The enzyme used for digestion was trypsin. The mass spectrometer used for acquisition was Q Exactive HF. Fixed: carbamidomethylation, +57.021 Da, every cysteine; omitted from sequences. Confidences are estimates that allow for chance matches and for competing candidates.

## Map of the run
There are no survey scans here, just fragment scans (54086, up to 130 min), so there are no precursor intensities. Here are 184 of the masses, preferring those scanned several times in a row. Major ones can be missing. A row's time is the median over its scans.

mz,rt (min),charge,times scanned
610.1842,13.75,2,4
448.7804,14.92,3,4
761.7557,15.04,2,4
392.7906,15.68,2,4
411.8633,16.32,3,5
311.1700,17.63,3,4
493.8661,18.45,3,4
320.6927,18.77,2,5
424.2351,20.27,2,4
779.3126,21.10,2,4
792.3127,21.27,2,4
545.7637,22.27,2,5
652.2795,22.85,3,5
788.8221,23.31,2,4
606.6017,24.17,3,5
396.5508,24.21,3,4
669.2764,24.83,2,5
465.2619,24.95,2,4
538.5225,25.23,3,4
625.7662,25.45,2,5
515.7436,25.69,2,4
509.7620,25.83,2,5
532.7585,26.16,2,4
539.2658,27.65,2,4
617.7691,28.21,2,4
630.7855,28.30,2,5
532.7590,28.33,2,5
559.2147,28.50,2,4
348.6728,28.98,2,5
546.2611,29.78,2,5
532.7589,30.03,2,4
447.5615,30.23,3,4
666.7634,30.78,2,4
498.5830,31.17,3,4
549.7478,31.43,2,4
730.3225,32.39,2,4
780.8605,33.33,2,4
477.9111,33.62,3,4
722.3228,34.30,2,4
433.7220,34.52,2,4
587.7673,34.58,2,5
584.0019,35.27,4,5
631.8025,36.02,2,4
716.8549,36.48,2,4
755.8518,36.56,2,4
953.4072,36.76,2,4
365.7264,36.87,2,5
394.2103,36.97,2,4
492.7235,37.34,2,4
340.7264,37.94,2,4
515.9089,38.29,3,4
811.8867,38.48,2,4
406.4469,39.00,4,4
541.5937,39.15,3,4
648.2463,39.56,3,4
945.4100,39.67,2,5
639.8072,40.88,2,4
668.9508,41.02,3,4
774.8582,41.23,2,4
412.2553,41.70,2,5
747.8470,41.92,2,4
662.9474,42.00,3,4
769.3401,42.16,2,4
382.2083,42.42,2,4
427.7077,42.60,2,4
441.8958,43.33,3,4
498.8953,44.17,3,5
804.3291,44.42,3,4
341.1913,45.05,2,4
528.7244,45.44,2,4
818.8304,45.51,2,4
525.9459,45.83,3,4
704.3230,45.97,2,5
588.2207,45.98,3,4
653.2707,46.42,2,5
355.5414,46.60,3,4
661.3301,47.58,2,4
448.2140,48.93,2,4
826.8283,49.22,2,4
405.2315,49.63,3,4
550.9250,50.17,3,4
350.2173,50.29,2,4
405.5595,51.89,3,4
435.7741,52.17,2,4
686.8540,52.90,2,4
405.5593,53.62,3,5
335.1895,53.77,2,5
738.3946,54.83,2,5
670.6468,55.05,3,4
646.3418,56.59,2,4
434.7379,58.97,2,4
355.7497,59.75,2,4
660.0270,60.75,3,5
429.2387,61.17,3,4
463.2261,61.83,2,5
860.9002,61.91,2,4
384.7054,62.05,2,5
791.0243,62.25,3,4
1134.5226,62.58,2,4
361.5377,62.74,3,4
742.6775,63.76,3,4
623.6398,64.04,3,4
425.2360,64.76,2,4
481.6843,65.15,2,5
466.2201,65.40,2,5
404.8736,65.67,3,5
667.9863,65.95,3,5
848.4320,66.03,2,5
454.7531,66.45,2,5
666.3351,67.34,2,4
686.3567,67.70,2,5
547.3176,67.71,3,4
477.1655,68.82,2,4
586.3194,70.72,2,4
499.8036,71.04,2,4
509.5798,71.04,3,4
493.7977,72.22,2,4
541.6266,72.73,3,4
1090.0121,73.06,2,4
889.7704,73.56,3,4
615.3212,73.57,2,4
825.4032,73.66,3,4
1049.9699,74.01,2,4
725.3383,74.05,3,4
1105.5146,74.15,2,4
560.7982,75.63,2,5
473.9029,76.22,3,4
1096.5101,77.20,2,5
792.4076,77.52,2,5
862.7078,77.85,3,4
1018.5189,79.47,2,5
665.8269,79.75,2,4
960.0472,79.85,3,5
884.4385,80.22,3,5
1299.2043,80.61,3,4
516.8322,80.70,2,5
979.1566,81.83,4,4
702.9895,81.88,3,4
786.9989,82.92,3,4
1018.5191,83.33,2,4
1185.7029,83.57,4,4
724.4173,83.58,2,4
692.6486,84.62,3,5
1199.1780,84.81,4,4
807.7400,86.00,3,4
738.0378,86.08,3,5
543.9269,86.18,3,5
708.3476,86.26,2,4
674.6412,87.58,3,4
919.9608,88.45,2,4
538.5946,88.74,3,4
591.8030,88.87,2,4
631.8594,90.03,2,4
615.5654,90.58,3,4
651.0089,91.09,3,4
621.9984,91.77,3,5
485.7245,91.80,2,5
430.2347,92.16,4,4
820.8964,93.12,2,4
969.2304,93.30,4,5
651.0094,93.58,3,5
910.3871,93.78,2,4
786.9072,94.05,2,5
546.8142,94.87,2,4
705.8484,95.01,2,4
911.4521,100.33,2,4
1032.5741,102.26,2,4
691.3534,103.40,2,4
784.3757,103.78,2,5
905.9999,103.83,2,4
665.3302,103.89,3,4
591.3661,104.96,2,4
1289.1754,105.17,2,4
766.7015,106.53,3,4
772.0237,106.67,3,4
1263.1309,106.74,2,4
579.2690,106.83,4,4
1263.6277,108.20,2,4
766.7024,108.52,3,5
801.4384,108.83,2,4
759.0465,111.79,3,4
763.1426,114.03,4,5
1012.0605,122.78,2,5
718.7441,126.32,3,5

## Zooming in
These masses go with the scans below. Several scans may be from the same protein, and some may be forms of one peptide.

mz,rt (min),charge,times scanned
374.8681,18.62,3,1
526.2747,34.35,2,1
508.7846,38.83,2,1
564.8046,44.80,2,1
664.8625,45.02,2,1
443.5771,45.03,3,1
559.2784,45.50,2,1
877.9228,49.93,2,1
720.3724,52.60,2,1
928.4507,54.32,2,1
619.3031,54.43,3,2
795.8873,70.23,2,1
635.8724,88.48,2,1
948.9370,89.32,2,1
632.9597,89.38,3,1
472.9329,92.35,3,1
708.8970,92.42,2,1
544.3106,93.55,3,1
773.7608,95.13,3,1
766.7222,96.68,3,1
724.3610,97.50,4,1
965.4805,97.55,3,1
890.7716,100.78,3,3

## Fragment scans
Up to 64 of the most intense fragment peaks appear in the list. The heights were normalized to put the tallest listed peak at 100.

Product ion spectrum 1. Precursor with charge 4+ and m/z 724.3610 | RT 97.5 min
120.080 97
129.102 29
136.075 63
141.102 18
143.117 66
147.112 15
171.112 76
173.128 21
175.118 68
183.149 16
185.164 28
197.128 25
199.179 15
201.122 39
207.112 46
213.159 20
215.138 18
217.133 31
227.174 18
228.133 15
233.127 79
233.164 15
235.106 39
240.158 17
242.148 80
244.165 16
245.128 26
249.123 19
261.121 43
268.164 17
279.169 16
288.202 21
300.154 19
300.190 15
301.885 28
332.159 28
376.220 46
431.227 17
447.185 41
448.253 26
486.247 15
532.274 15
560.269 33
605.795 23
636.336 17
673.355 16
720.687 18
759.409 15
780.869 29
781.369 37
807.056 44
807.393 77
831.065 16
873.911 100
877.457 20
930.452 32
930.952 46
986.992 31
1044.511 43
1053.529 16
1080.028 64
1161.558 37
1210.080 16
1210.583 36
Assignments: 136.075 [imm Y] | 143.117 [a2] | 171.112 [b2] | 175.118 [y1] | 199.179 [int. LI-CO] | 207.112 [int. AY-CO] | 227.174 [int. LI] | 233.127 [int. PY-CO] | 235.106 [int. AY] | 242.148 [b3] | 261.121 [int. PY] | 300.154 [int. ADL] | 332.159 [int. YAP] | 447.185 [int. PYAD] | 486.247 [y8++] | 560.269 [int. PYADL] | 636.336 [y11++] | 673.355 [int. PYADLI] | 759.409 [y6] | 780.869 [y13++] | 781.369 [y13++ isotope] | 807.056 [y20+++] | 807.393 [b8] | 873.911 [y14++] | 930.452 [y15++] | 930.952 [y15++ isotope] | 986.992 [y16++] | 1044.511 [y17++] | 1080.028 [y18++] | 1161.558 [y19++] | 1210.080 [y20++] | 1210.583 [y20++ isotope]
Sequence: GLAYAPYADLIWCETAKPDLDEARR
Posterior probability: 0.99

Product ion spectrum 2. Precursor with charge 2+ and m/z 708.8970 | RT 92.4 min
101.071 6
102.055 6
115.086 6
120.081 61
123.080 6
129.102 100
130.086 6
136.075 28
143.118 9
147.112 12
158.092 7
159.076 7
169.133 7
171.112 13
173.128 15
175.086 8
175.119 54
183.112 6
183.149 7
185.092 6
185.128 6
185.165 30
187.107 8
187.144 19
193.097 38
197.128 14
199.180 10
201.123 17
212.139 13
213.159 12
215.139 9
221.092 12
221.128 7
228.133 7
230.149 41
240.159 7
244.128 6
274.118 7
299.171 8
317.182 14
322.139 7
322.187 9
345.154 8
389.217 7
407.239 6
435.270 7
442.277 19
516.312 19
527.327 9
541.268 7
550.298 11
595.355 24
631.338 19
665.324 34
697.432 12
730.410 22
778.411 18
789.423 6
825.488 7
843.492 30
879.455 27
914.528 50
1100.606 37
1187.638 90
Assignments: 102.055 [imm E] | 158.092 [y1-NH3] | 175.119 [y1] | 212.139 [b2-H2O] | 230.149 [b2] | 299.171 [b3-H2O] | 317.182 [b3] | 345.154 [int. SWA] | 516.312 [y4] | 631.338 [y5] | 730.410 [y6] | 825.488 [y7-H2O] | 843.492 [y7] | 914.528 [y8] | 1100.606 [y9] | 1187.638 [y10]
Sequence: TKSWALVDVLER
Posterior probability: 0.99

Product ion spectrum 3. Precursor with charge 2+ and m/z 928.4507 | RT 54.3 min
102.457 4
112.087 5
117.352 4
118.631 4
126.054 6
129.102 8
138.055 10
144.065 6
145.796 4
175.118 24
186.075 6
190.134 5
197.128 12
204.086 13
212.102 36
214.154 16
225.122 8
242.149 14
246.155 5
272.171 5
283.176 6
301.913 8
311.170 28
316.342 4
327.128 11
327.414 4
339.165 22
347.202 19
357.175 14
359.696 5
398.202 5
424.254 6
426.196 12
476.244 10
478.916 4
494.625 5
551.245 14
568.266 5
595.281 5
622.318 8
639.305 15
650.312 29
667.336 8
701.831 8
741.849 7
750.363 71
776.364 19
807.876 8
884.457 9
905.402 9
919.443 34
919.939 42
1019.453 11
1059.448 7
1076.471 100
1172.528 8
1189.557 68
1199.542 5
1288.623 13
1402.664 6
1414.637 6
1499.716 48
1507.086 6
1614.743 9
Assignments: 112.087 [imm R-NH3] | 175.118 [y1] | 212.102 [int. PN] | 214.154 [a2] | 225.122 [b2-NH3] | 242.149 [b2] | 246.155 [y2] | 311.170 [int. PNV] | 327.128 [int. DPN] | 339.165 [b3-H2O] | 347.202 [y3] | 357.175 [b3] | 424.254 [int. PNVI] | 426.196 [int. DPNV] | 551.245 [b5-NH3] | 568.266 [b5] | 595.281 [y10++] | 650.312 [b6-NH3] | 667.336 [b6] | 701.831 [y12++] | 741.849 [y13-NH3++] | 750.363 [y13++] | 807.876 [y14++] | 919.443 [prec-H2O++] | 919.939 [prec-NH3++] | 1019.453 [y8] | 1059.448 [y9-NH3] | 1076.471 [y9] | 1172.528 [y10-NH3] | 1189.557 [y10] | 1288.623 [y11] | 1402.664 [y12] | 1499.716 [y13] | 1614.743 [y14]
Sequence: QLDPNVIGQEHYDTAR
Posterior probability: 0.99

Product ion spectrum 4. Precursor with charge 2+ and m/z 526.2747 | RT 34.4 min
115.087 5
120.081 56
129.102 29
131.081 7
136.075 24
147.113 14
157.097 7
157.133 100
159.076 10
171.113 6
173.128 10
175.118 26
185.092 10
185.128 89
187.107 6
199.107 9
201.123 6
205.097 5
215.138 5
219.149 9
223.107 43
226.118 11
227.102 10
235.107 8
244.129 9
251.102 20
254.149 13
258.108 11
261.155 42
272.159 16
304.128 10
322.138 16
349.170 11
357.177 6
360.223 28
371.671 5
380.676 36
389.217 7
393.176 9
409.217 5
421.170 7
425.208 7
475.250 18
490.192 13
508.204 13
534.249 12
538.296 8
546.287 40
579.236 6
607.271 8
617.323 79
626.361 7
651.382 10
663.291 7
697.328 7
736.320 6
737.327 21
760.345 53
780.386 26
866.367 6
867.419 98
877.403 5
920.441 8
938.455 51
Assignments: 129.102 [y1-H2O] | 131.081 [int. AS-CO] | 136.075 [imm Y] | 147.113 [y1] | 157.133 [a2] | 159.076 [int. AS] | 185.128 [b2] | 223.107 [int. SY-CO] | 235.107 [int. YA] | 244.129 [y2-NH3] | 251.102 [int. SY] | 254.149 [b3-H2O] | 258.108 [int. AAD] | 261.155 [y2] | 272.159 [b3] | 304.128 [int. ASY-H2O] | 322.138 [int. ASY] | 357.177 [int. AADV] | 360.223 [y3] | 393.176 [int. ASYA] | 421.170 [int. YAAD] | 425.208 [y8-H2O++] | 475.250 [y4] | 546.287 [y5] | 617.323 [y6] | 780.386 [y7] | 867.419 [y8] | 920.441 [y9-H2O] | 938.455 [y9]
Sequence: IASYAADVNK
Posterior probability: 0.99

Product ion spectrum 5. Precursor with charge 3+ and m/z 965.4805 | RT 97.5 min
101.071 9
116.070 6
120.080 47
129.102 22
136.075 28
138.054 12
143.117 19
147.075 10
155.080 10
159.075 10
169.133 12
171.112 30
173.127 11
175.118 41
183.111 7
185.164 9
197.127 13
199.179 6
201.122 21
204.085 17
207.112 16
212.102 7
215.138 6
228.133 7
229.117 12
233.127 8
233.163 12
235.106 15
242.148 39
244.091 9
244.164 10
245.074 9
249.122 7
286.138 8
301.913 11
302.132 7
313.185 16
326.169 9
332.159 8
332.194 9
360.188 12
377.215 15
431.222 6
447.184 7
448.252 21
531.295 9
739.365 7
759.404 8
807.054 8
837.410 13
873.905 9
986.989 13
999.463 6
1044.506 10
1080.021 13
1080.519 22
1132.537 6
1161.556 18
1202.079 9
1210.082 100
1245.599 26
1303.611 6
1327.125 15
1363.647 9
The same neutral mass as scan 1, in a different charge state and at about the same time. Recurring here: scan 1's y1, y6, y14++, y16++, y17++, y18++, y19++ and y20++.
Assignments: 136.075 [imm Y] | 143.117 [a2] | 171.112 [b2] | 175.118 [y1] | 201.122 [int. DL-CO] | 207.112 [int. AY-CO] | 229.117 [int. DL] | 235.106 [int. AY] | 242.148 [b3] | 245.074 [int. DE] | 302.132 [int. ETA] | 326.169 [int. PDL] | 332.159 [int. YAP] | 447.184 [int. PYAD] | 531.295 [y4] | 759.404 [y6] | 873.905 [y14++] | 986.989 [y16++] | 1044.506 [y17++] | 1080.021 [y18++] | 1080.519 [y18++ isotope] | 1161.556 [y19++] | 1210.082 [y20++] | 1245.599 [y21++] | 1327.125 [y22++]
Sequence: GLAYAPYADLIWCETAKPDLDEARR
Posterior probability: 0.99

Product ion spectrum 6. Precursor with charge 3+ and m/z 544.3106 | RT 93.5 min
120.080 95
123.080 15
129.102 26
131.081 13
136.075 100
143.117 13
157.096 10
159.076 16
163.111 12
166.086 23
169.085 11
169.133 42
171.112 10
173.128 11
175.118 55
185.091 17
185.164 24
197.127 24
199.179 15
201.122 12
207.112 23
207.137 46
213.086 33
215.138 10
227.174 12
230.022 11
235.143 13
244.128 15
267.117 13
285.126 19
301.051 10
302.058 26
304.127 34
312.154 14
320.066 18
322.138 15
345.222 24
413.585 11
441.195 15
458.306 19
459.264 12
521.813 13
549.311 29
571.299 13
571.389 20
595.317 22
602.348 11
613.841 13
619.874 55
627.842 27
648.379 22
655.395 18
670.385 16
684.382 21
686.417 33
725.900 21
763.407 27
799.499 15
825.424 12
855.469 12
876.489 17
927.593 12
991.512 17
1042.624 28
Assignments: 131.081 [a2] | 136.075 [imm Y] | 159.076 [b2] | 175.118 [y1] | 304.127 [b3-H2O] | 312.154 [int. PVD] | 322.138 [b3] | 345.222 [y3] | 458.306 [y4] | 521.813 [y9++] | 571.389 [y5] | 619.874 [y11++] | 655.395 [y12++] | 686.417 [y6] | 799.499 [y7] | 927.593 [y8] | 1042.624 [y9]
Sequence: GTYAPVDKLDLILGR
Posterior probability: 0.99

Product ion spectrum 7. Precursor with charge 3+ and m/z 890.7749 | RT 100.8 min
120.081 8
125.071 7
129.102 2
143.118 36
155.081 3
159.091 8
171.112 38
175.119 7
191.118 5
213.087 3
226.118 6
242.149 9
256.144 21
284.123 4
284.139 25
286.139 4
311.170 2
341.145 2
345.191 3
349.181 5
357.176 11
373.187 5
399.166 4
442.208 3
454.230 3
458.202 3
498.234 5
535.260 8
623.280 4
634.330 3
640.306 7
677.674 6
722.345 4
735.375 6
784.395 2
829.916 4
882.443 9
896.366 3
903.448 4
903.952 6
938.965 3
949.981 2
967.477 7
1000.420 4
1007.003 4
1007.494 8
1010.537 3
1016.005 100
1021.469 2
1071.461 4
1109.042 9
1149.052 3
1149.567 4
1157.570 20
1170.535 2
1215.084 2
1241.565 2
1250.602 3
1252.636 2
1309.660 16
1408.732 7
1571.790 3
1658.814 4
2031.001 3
Assignments: 120.081 [imm F] | 143.118 [a2] | 155.081 [int. PG] | 159.091 [imm W] | 171.112 [b2] | 175.119 [y1] | 213.087 [int. DP] | 226.118 [int. PGA] | 242.149 [b3] | 256.144 [int. PW-CO] | 284.123 [int. ADP] | 284.139 [int. PW] | 286.139 [int. VAD] | 349.181 [y3] | 357.176 [b4] | 373.187 [int. VWS] | 399.166 [int. DPW] | 454.230 [b5] | 535.260 [y4] | 623.280 [int. PGAFSY] | 634.330 [y5] | 640.306 [b6] | 735.375 [y6] | 829.916 [y14++] | 882.443 [y7] | 903.448 [y15++] | 903.952 [y15++ isotope] | 938.965 [y16++] | 967.477 [y17++] | 1007.003 [y18-H2O++] | 1007.494 [y18-NH3++] | 1010.537 [y8] | 1016.005 [y18++] | 1109.042 [y19++] | 1149.052 [y20-NH3++] | 1157.570 [y20++] | 1215.084 [y21++] | 1250.602 [y22++] | 1252.636 [y10] | 1309.660 [y11] | 1408.732 [y12] | 1571.790 [y13] | 1658.814 [y14] | 2031.001 [y18]
Sequence: AVADPWPGAFSYVGNQKFTVWSSR
Posterior probability: 0.99

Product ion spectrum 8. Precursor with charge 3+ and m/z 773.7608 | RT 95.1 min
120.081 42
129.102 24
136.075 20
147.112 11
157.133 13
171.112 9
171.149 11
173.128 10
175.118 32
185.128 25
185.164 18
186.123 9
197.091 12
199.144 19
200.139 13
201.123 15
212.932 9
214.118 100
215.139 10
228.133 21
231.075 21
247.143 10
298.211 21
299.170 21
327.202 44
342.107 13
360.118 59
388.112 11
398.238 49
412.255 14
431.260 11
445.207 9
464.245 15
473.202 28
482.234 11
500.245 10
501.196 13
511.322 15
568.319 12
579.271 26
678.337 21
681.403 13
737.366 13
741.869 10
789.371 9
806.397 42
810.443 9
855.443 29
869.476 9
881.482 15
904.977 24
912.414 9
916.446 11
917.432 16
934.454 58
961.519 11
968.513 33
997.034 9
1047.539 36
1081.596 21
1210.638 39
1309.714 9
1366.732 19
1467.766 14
Assignments: 129.102 [y1-H2O] | 147.112 [y1] | 186.123 [a2] | 197.091 [b2-NH3] | 214.118 [b2] | 298.211 [int. IAI] | 299.170 [int. NIA] | 327.202 [b3] | 398.238 [b4] | 412.255 [int. NIAI] | 431.260 [y4] | 511.322 [b5] | 568.319 [y5] | 681.403 [y6] | 810.443 [y7] | 855.443 [y18++] | 881.482 [y8] | 904.977 [y19++] | 961.519 [y20++] | 968.513 [y9] | 997.034 [y21++] | 1081.596 [y10] | 1210.638 [y11] | 1309.714 [y12] | 1366.732 [y13] | 1467.766 [y14]
Sequence: VNIAIVGGGATGVELSAELHNAVK
Posterior probability: 0.99

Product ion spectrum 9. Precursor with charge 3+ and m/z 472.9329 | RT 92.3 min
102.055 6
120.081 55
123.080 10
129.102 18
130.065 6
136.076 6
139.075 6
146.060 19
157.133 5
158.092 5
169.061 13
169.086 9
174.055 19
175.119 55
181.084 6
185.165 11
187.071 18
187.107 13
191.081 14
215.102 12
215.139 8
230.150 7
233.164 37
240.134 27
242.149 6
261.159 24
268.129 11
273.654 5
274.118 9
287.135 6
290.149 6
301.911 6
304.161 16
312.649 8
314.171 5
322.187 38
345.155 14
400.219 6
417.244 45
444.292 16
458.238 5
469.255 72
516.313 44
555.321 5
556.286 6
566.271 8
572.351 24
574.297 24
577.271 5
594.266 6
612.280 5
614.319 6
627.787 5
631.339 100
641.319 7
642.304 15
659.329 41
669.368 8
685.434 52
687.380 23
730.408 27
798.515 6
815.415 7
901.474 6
Same neutral mass as scan 2, at another charge and at about the same time. Shared peaks include that scan's b2, y1, y4, y5 and y6.
Assignments: 102.055 [imm E] | 158.092 [y1-NH3] | 175.119 [y1] | 230.150 [b2] | 287.135 [y2-NH3] | 304.161 [y2] | 314.171 [int. VDV] | 345.155 [int. SWA] | 400.219 [y3-NH3] | 417.244 [y3] | 458.238 [int. SWAL] | 516.313 [y4] | 556.286 [b5-H2O] | 574.297 [b5] | 614.319 [y5-NH3] | 631.339 [y5] | 669.368 [b6-H2O] | 687.380 [b6] | 730.408 [y6] | 901.474 [b8]
Sequence: TKSWALVDVLER
Posterior probability: 0.99

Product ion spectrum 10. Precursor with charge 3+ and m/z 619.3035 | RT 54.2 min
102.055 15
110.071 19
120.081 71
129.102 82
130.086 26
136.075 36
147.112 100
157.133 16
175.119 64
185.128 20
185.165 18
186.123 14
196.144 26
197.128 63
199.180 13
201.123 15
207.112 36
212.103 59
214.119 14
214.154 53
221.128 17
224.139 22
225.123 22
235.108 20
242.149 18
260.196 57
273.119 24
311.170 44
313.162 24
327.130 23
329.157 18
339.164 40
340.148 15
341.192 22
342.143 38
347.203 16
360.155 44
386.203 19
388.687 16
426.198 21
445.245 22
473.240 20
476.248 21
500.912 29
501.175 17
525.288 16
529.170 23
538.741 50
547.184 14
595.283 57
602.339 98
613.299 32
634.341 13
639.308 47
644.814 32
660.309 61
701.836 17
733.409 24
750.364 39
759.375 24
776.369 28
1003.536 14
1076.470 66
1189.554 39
The same neutral mass as scan 3, in a different charge state and at about the same time. The peaks in common include scan 3's b2, y1, y3, y9, y10, y10++, y12++ and y13++.
Assignments: 102.055 [imm E] | 110.071 [imm H] | 136.075 [imm Y] | 175.119 [y1] | 214.154 [a2] | 224.139 [b2-H2O] | 225.123 [b2-NH3] | 242.149 [b2] | 311.170 [int. PNV] | 327.130 [int. DPN] | 339.164 [b3-H2O] | 340.148 [b3-NH3] | 347.203 [y3] | 426.198 [int. DPNV] | 538.741 [y9++] | 595.283 [y10++] | 613.299 [prec-H2O+++] | 644.814 [y11++] | 701.836 [y12++] | 750.364 [y13++] | 1076.470 [y9] | 1189.554 [y10]
Sequence: QLDPNVIGQEHYDTAR
Posterior probability: 0.99

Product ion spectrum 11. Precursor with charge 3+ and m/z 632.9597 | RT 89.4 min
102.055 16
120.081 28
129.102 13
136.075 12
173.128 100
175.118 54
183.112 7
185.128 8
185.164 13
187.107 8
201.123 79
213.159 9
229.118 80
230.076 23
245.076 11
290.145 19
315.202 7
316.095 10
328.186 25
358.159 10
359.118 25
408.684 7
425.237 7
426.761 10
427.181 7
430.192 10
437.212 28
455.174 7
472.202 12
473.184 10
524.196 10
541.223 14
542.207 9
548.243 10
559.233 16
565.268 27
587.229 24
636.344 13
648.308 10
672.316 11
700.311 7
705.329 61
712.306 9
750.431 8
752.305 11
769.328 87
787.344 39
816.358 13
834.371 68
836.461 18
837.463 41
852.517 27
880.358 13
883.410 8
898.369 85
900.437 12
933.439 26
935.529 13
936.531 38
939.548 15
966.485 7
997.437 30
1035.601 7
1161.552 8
Assignments: no assignments
Sequence: no confident match

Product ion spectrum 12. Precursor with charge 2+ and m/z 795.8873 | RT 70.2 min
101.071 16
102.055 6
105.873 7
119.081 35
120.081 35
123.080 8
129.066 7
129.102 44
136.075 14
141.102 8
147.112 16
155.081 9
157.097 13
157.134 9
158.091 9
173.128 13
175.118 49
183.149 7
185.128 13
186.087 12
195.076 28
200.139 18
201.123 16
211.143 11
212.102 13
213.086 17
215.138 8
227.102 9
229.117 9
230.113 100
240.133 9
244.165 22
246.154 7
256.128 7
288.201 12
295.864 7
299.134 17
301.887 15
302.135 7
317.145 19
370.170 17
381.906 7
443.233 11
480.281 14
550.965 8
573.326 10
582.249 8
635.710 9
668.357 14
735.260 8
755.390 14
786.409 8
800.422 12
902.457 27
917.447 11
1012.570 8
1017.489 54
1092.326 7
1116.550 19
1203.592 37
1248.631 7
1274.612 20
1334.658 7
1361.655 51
Assignments: 101.071 [imm Q] | 120.081 [imm F] | 129.102 [y1-H2O] | 147.112 [y1] | 212.102 [b2-H2O] | 213.086 [b2-NH3] | 230.113 [b2] | 299.134 [b3-H2O] | 302.135 [int. SVD] | 317.145 [b3] | 370.170 [b4-H2O] | 480.281 [y4] | 668.357 [y6] | 755.390 [y7] | 902.457 [y8] | 1017.489 [y9] | 1116.550 [y10] | 1203.592 [y11] | 1274.612 [y12] | 1361.655 [y13]
Sequence: TQSASVDFSSTSFVK
Posterior probability: 0.99

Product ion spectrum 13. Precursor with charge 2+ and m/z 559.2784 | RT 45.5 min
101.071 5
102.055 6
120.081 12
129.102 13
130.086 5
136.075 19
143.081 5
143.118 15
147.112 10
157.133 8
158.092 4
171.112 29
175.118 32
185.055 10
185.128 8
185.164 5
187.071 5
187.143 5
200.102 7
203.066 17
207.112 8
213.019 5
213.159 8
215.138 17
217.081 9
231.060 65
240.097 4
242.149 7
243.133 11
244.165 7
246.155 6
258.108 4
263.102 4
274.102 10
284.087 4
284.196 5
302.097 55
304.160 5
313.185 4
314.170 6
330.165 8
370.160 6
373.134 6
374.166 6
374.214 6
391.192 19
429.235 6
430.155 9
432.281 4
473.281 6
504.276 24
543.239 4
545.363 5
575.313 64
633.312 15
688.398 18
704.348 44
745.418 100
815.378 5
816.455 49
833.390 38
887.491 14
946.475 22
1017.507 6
Assignments: 102.055 [imm E] | 143.081 [int. AA] | 143.118 [int. GL-CO] | 157.133 [int. LA-CO] | 158.092 [y1-NH3] | 171.112 [int. GL] | 175.118 [y1] | 185.128 [int. LA] | 187.071 [int. DA] | 200.102 [int. AAG] | 203.066 [a2] | 217.081 [int. SE] | 231.060 [b2] | 242.149 [int. AGL] | 258.108 [int. DAA] | 274.102 [a3] | 284.087 [b3-H2O] | 302.097 [b3] | 304.160 [y2] | 313.185 [int. AAGL] | 330.165 [int. ISE] | 373.134 [b4] | 374.166 [y3-NH3] | 391.192 [y3] | 430.155 [b5] | 504.276 [y4] | 543.239 [b6] | 575.313 [y5] | 688.398 [y6] | 745.418 [y7] | 816.455 [y8] | 887.491 [y9]
Sequence: DDAAGLAISER
Posterior probability: 0.99

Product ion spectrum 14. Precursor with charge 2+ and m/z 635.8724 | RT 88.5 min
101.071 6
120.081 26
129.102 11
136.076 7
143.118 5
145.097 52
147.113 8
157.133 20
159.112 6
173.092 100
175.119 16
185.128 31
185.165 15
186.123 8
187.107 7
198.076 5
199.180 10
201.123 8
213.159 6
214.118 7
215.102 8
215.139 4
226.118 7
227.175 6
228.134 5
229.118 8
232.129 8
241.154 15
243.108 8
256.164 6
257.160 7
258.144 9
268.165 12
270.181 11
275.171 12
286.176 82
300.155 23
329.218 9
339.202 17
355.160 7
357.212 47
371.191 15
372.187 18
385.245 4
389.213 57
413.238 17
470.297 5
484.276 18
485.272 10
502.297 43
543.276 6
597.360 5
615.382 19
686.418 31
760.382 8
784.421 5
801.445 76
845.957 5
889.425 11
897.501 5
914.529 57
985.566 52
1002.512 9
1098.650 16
Assignments: 101.071 [imm Q] | 129.102 [y1-H2O] | 145.097 [a2] | 147.113 [y1] | 157.133 [int. AL-CO] | 173.092 [b2] | 185.128 [int. AL] | 199.180 [int. II-CO] | 201.123 [int. ID-CO] | 227.175 [int. II] | 228.134 [int. IN] | 229.118 [int. ID] | 243.108 [int. NQ] | 256.164 [int. ALA] | 257.160 [y2-H2O] | 258.144 [y2-NH3] | 268.165 [b3-H2O] | 275.171 [y2] | 286.176 [b3] | 300.155 [int. AID] | 329.218 [a4] | 339.202 [b4-H2O] | 357.212 [b4] | 371.191 [int. AIDA] | 372.187 [y3-NH3] | 389.213 [y3] | 413.238 [int. LAID] | 470.297 [b5] | 485.272 [y4-NH3] | 502.297 [y4] | 615.382 [y5] | 686.418 [y6] | 784.421 [y7-NH3] | 801.445 [y7] | 897.501 [y8-NH3] | 914.529 [y8] | 985.566 [y9] | 1098.650 [y10]
Sequence: TALAIDAIINQK
Posterior probability: 0.99

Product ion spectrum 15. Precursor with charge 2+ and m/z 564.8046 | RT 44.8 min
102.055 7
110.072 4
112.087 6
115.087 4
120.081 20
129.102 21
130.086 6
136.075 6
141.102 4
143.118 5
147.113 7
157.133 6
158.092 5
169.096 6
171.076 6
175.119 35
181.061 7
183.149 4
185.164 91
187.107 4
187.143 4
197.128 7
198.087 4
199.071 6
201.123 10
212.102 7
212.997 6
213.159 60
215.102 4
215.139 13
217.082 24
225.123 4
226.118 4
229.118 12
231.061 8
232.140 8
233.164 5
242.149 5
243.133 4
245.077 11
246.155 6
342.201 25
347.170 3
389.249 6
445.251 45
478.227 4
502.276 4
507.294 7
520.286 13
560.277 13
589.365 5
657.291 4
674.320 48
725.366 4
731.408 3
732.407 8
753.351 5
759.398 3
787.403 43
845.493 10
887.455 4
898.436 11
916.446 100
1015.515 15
Assignments: 102.055 [imm E] | 112.087 [imm R-NH3] | 158.092 [y1-NH3] | 175.119 [y1] | 185.164 [a2] | 201.123 [int. VE-CO] | 213.159 [b2] | 215.139 [int. EL-CO] | 225.123 [int. EL-H2O] | 229.118 [int. VE] | 232.140 [y2] | 243.133 [int. EL] | 342.201 [b3] | 445.251 [y5] | 560.277 [y6] | 657.291 [y7-NH3] | 674.320 [y7] | 787.403 [y8] | 898.436 [y9-H2O] | 916.446 [y9] | 1015.515 [y10]
Sequence: IVELNDGGVGR
Posterior probability: 0.99

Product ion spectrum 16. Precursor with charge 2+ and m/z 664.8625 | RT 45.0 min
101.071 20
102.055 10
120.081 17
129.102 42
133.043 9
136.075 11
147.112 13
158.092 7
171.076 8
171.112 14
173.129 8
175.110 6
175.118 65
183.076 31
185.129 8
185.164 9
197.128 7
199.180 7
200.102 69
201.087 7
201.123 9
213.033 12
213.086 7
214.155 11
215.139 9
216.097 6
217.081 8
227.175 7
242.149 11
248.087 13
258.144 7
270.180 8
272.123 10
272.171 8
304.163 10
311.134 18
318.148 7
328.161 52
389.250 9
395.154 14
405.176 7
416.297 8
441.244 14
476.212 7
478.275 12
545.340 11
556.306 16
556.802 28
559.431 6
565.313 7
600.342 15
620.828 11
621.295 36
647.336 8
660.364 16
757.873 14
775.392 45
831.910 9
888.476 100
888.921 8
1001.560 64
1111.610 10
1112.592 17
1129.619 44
Assignments: 101.071 [imm Q] | 102.055 [imm E] | 158.092 [y1-NH3] | 175.118 [y1] | 183.076 [b2-NH3] | 199.180 [int. II-CO] | 200.102 [b2] | 214.155 [int. QI-CO] | 227.175 [int. II] | 242.149 [int. QI] | 311.134 [b3-NH3] | 328.161 [b3] | 416.297 [y3] | 441.244 [b4] | 545.340 [y4] | 556.306 [y9-H2O++] | 556.802 [y9-NH3++] | 565.313 [y9++] | 620.828 [y10-NH3++] | 660.364 [y5] | 775.392 [y6] | 888.476 [y7] | 1001.560 [y8] | 1111.610 [y9-H2O] | 1112.592 [y9-NH3] | 1129.619 [y9]
Sequence: AQQIIDDELKR
Posterior probability: 0.99

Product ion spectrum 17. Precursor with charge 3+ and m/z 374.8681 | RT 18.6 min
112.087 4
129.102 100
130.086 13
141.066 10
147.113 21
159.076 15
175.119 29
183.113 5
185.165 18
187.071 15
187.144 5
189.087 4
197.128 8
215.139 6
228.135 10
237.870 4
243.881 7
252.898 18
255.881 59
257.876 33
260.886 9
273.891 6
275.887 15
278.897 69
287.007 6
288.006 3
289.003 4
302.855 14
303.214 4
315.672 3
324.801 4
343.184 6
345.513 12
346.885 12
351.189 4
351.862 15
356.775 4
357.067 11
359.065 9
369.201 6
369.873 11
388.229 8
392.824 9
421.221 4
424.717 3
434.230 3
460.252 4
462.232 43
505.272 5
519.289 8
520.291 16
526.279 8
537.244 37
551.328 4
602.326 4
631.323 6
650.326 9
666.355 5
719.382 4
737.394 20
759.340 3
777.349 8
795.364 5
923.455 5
Assignments: 112.087 [imm R-NH3] | 129.102 [y1-H2O] | 130.086 [y1-NH3] | 147.113 [y1] | 183.113 [b2-NH3] | 351.189 [y9+++] | 369.201 [y6++] | 424.717 [y7-H2O++] | 462.232 [y8++] | 526.279 [y9++] | 551.328 [y4] | 666.355 [y5] | 719.382 [y6-H2O] | 737.394 [y6] | 923.455 [y8]
Sequence: AKGEADRFTK
Posterior probability: 0.99

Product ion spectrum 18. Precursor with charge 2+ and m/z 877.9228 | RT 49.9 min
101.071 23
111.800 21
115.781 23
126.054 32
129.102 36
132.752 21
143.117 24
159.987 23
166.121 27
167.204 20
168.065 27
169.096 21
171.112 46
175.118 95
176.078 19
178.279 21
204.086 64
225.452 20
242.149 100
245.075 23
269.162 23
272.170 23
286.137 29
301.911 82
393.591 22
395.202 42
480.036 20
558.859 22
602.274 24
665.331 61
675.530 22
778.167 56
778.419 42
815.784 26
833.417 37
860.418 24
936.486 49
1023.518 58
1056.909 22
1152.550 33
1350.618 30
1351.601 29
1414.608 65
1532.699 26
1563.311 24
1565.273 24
Assignments: 101.071 [imm Q] | 143.117 [a2] | 171.112 [b2] | 175.118 [y1] | 242.149 [b3] | 286.137 [int. AVD] | 395.202 [y3] | 665.331 [y6] | 778.419 [y7] | 936.486 [y9] | 1023.518 [y10] | 1152.550 [y11] | 1350.618 [y13-CH4SO] | 1414.608 [y13]
Sequence: AVAVDM(ox)ESGTIAAQGYR
Posterior probability: 0.99

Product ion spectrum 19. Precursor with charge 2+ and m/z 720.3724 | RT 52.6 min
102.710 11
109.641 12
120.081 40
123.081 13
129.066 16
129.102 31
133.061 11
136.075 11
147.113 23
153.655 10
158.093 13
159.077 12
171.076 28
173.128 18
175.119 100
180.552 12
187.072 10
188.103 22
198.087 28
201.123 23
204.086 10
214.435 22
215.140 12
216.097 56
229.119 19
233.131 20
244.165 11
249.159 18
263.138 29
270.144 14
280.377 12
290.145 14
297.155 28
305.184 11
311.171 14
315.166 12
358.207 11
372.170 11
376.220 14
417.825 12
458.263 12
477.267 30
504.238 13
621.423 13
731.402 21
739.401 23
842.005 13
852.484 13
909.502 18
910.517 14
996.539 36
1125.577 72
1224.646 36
Assignments: 129.066 [int. AG] | 129.102 [y1-H2O] | 136.075 [imm Y] | 147.113 [y1] | 159.077 [int. GT] | 173.128 [int. TV-CO] | 188.103 [a2] | 198.087 [b2-H2O] | 201.123 [int. TV] | 216.097 [b2] | 229.119 [int. VE] | 263.138 [int. YV] | 297.155 [b3-H2O] | 305.184 [y3] | 315.166 [b3] | 358.207 [y4-H2O] | 376.220 [y4] | 477.267 [y5] | 739.401 [y7] | 852.484 [y8] | 909.502 [y9] | 996.539 [y10] | 1125.577 [y11] | 1224.646 [y12]
Sequence: NTVESGLYVTAGTK
Posterior probability: 0.99

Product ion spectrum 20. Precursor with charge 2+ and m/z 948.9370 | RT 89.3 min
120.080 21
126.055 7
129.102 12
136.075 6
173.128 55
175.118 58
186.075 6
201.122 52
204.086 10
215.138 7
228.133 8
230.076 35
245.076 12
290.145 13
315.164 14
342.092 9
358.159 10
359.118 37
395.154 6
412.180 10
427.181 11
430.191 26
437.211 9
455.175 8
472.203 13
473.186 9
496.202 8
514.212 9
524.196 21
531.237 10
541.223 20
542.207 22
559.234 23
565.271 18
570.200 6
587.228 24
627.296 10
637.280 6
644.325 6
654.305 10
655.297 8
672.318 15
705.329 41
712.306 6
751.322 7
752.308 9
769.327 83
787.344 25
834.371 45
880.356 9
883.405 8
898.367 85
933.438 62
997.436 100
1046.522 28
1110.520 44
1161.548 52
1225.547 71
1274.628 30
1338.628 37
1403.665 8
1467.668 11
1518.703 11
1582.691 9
Assignments: no assignments
Sequence: no reliable match

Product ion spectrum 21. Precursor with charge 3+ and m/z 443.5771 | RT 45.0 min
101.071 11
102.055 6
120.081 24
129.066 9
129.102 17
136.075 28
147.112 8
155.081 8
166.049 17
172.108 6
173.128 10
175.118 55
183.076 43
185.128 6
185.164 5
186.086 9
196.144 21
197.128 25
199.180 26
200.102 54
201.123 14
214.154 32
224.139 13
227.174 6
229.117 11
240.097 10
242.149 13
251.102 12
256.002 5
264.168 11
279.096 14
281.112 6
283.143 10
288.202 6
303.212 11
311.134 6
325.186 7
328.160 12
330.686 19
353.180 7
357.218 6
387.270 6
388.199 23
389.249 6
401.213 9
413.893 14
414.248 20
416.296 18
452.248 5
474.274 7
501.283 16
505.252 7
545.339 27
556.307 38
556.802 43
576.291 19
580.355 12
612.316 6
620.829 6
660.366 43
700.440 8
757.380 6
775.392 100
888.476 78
Same neutral mass as scan 16, in a different charge state and at about the same time. Shared peaks include that scan's b2, b3, y1, y3, y4, y5, y6 and y7.
Assignments: 101.071 [imm Q] | 102.055 [imm E] | 172.108 [a2] | 175.118 [y1] | 183.076 [b2-NH3] | 199.180 [int. II-CO] | 200.102 [b2] | 201.123 [int. ID-CO] | 214.154 [int. QI-CO] | 227.174 [int. II] | 229.117 [int. ID] | 242.149 [int. QI] | 264.168 [y4-H2O++] | 303.212 [y2] | 311.134 [b3-NH3] | 328.160 [b3] | 330.686 [y5++] | 388.199 [y6++] | 416.296 [y3] | 501.283 [y8++] | 545.339 [y4] | 556.307 [y9-H2O++] | 556.802 [y9-NH3++] | 620.829 [y10-NH3++] | 660.366 [y5] | 757.380 [y6-H2O] | 775.392 [y6] | 888.476 [y7]
Sequence: AQQIIDDELKR
Posterior probability: 0.99

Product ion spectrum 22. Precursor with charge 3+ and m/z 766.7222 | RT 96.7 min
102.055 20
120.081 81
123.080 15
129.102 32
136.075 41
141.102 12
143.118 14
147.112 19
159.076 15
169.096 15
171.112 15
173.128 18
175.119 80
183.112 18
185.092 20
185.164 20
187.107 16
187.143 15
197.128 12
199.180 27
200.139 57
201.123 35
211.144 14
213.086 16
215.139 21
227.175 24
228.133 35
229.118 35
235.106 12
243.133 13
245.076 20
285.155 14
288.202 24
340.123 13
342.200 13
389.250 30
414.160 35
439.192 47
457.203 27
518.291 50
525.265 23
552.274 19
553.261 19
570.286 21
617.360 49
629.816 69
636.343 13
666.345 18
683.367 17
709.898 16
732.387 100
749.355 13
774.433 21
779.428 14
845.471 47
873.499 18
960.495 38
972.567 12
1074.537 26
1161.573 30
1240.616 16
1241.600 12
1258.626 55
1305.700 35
Assignments: 102.055 [a1] | 159.076 [a2] | 175.119 [y1] | 185.092 [int. PS] | 187.143 [int. TL-CO] | 197.128 [int. TL-H2O] | 199.180 [int. LL-CO] | 201.123 [int. LD-CO] | 215.139 [int. TL] | 227.175 [int. LL] | 229.118 [int. LD] | 245.076 [int. DE] | 288.202 [y2] | 340.123 [b4-H2O] | 342.200 [int. LLD] | 389.250 [y3] | 414.160 [int. PSND] | 439.192 [b5-H2O] | 457.203 [b5] | 518.291 [y4] | 552.274 [b6-H2O] | 553.261 [b6-NH3] | 570.286 [b6] | 617.360 [y5] | 629.816 [y11++] | 666.345 [b7-NH3] | 683.367 [b7] | 732.387 [y6] | 779.428 [b8-NH3] | 845.471 [y7] | 960.495 [y8] | 1074.537 [y9] | 1161.573 [y10] | 1240.616 [y11-H2O] | 1241.600 [y11-NH3] | 1258.626 [y11]
Sequence: EGGNVLLLDEPSNDLDVETLR
Posterior probability: 0.99

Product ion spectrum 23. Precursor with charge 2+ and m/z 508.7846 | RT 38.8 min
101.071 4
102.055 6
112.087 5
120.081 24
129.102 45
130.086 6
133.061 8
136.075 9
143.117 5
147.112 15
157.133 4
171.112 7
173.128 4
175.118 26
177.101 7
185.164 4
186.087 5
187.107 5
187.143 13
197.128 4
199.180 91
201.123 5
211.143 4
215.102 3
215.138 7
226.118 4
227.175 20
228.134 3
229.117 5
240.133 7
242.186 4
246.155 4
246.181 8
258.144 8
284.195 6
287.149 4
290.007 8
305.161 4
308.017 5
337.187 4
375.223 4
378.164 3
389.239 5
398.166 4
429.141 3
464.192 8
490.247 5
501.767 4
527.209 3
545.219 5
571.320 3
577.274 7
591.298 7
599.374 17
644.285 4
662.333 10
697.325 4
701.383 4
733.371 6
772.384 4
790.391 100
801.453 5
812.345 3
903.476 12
Assignments: 102.055 [imm E] | 129.102 [y1-H2O] | 130.086 [y1-NH3] | 143.117 [int. IG-CO] | 147.112 [y1] | 171.112 [int. IG] | 199.180 [a2] | 201.123 [int. EV-CO] | 227.175 [b2] | 229.117 [int. EV] | 246.181 [y2] | 284.195 [b3] | 287.149 [y5-H2O++] | 375.223 [y3] | 490.247 [y4] | 591.298 [y5] | 662.333 [y6] | 733.371 [y7] | 772.384 [y8-H2O] | 790.391 [y8] | 903.476 [y9]
Sequence: IIGAATDEVK
Posterior probability: 0.99

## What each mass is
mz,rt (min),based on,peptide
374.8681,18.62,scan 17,AKGEADRFTK
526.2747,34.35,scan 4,IASYAADVNK
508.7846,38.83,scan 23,IIGAATDEVK
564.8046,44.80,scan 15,IVELNDGGVGR
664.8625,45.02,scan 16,AQQIIDDELKR
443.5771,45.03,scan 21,AQQIIDDELKR
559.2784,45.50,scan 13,DDAAGLAISER
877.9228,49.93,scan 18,AVAVDM(ox)ESGTIAAQGYR
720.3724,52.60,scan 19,NTVESGLYVTAGTK
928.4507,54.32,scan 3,QLDPNVIGQEHYDTAR
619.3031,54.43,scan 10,QLDPNVIGQEHYDTAR
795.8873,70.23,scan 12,TQSASVDFSSTSFVK
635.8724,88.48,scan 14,TALAIDAIINQK
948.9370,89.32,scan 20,unlabelled
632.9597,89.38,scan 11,unlabelled
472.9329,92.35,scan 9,TKSWALVDVLER
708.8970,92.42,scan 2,TKSWALVDVLER
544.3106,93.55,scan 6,GTYAPVDKLDLILGR
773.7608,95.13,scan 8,VNIAIVGGGATGVELSAELHNAVK
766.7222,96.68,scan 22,EGGNVLLLDEPSNDLDVETLR
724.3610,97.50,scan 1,GLAYAPYADLIWCETAKPDLDEARR
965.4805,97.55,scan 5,GLAYAPYADLIWCETAKPDLDEARR
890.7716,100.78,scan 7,AVADPWPGAFSYVGNQKFTVWSSR